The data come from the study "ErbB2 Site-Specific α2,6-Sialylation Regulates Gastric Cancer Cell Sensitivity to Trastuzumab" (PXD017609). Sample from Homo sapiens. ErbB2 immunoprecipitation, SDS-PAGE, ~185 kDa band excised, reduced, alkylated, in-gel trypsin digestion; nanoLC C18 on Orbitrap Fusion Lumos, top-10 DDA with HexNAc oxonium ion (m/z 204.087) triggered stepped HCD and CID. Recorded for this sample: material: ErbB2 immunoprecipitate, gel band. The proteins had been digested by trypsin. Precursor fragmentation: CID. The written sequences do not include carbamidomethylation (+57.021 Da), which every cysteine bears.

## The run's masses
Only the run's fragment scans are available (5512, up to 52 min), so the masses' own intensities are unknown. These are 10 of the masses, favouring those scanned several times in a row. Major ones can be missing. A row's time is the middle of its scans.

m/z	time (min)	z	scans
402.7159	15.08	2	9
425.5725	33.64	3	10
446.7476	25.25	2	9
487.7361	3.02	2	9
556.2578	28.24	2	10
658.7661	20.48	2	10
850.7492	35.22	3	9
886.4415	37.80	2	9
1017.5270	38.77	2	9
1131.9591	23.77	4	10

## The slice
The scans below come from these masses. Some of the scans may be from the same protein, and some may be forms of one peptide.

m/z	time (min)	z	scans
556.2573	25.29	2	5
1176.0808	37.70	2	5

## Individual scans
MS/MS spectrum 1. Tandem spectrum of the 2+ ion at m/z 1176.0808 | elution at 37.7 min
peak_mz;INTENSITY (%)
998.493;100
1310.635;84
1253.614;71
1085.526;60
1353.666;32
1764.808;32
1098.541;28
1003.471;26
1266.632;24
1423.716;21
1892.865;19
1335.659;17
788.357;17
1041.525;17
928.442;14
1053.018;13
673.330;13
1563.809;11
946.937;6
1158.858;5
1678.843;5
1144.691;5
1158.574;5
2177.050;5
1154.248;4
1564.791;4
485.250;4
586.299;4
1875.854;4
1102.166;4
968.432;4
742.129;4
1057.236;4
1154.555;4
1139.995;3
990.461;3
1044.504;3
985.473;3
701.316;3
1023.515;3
Ion assignments:
  485.25 y3 +FYR
  586.30 y4 +T
  673.33 y5 +S
  788.36 y6 +D
  998.49 y8 +PL
  1085.53 y9 +S
  1253.61 y11 +PA
  1310.64 y12 +G
  1423.72 y13 +L
  1764.81 y16 +N(-17.03)ED
  1892.87 y17 +Q
  946.94 y17++
  1003.47 y18++ +I
  1053.02 y19++ +V
  928.44 b8
  1041.53 b9 +L
  1098.54 b10 +G
  1266.63 b12 +PA
  1353.67 b13 +S
  1563.81 b15 +PL
  1678.84 b16 +D
  2177.05 b20
  1875.85 y17-NH3
  1044.50 y19-NH3++
  1023.52 b9-H2O
  1335.66 b13-H2O
Proposed sequence: FVVIQN(-17.03)EDLGPASPLDSTFYR (confidence 70%)

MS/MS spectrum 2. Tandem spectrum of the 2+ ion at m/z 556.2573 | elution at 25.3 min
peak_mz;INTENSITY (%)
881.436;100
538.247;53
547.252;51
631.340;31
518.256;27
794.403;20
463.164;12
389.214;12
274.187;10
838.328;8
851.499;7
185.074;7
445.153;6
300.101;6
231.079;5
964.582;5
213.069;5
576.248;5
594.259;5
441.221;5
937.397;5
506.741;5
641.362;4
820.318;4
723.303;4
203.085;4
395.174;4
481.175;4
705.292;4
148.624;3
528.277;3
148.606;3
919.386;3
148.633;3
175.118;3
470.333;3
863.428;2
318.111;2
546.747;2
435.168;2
Ion assignments:
  175.12 y1 +R
  274.19 y2 +V
  389.21 y3 +D
  518.26 y4 +E
  631.34 y5 +L
  794.40 y6 +Y
  881.44 y7 +S
  441.22 y7++
  231.08 b2 +(+26.02)-GM(+15.99)
  318.11 b3 +S
  481.18 b4 +Y
  594.26 b5 +L
  723.30 b6 +E
  838.33 b7 +D
  937.40 b8 +V
  863.43 y7-H2O
  213.07 b2-H2O
  300.10 b3-H2O
  463.16 b4-H2O
  576.25 b5-H2O
  705.29 b6-H2O
  820.32 b7-H2O
  919.39 b8-H2O
  203.09 a2
  547.25 parent-H2O++
Proposed sequence: (+26.02)-GM(+15.99)SYLEDVR (confidence 80%)

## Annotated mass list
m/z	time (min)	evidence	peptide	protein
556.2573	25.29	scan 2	(+26.02)-GM(+15.99)SYLEDVR (uncertain)	ERBB2, if the peptide is right
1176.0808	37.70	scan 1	FVVIQN(-17.03)EDLGPASPLDSTFYR (uncertain)	ERBB2, if the peptide is right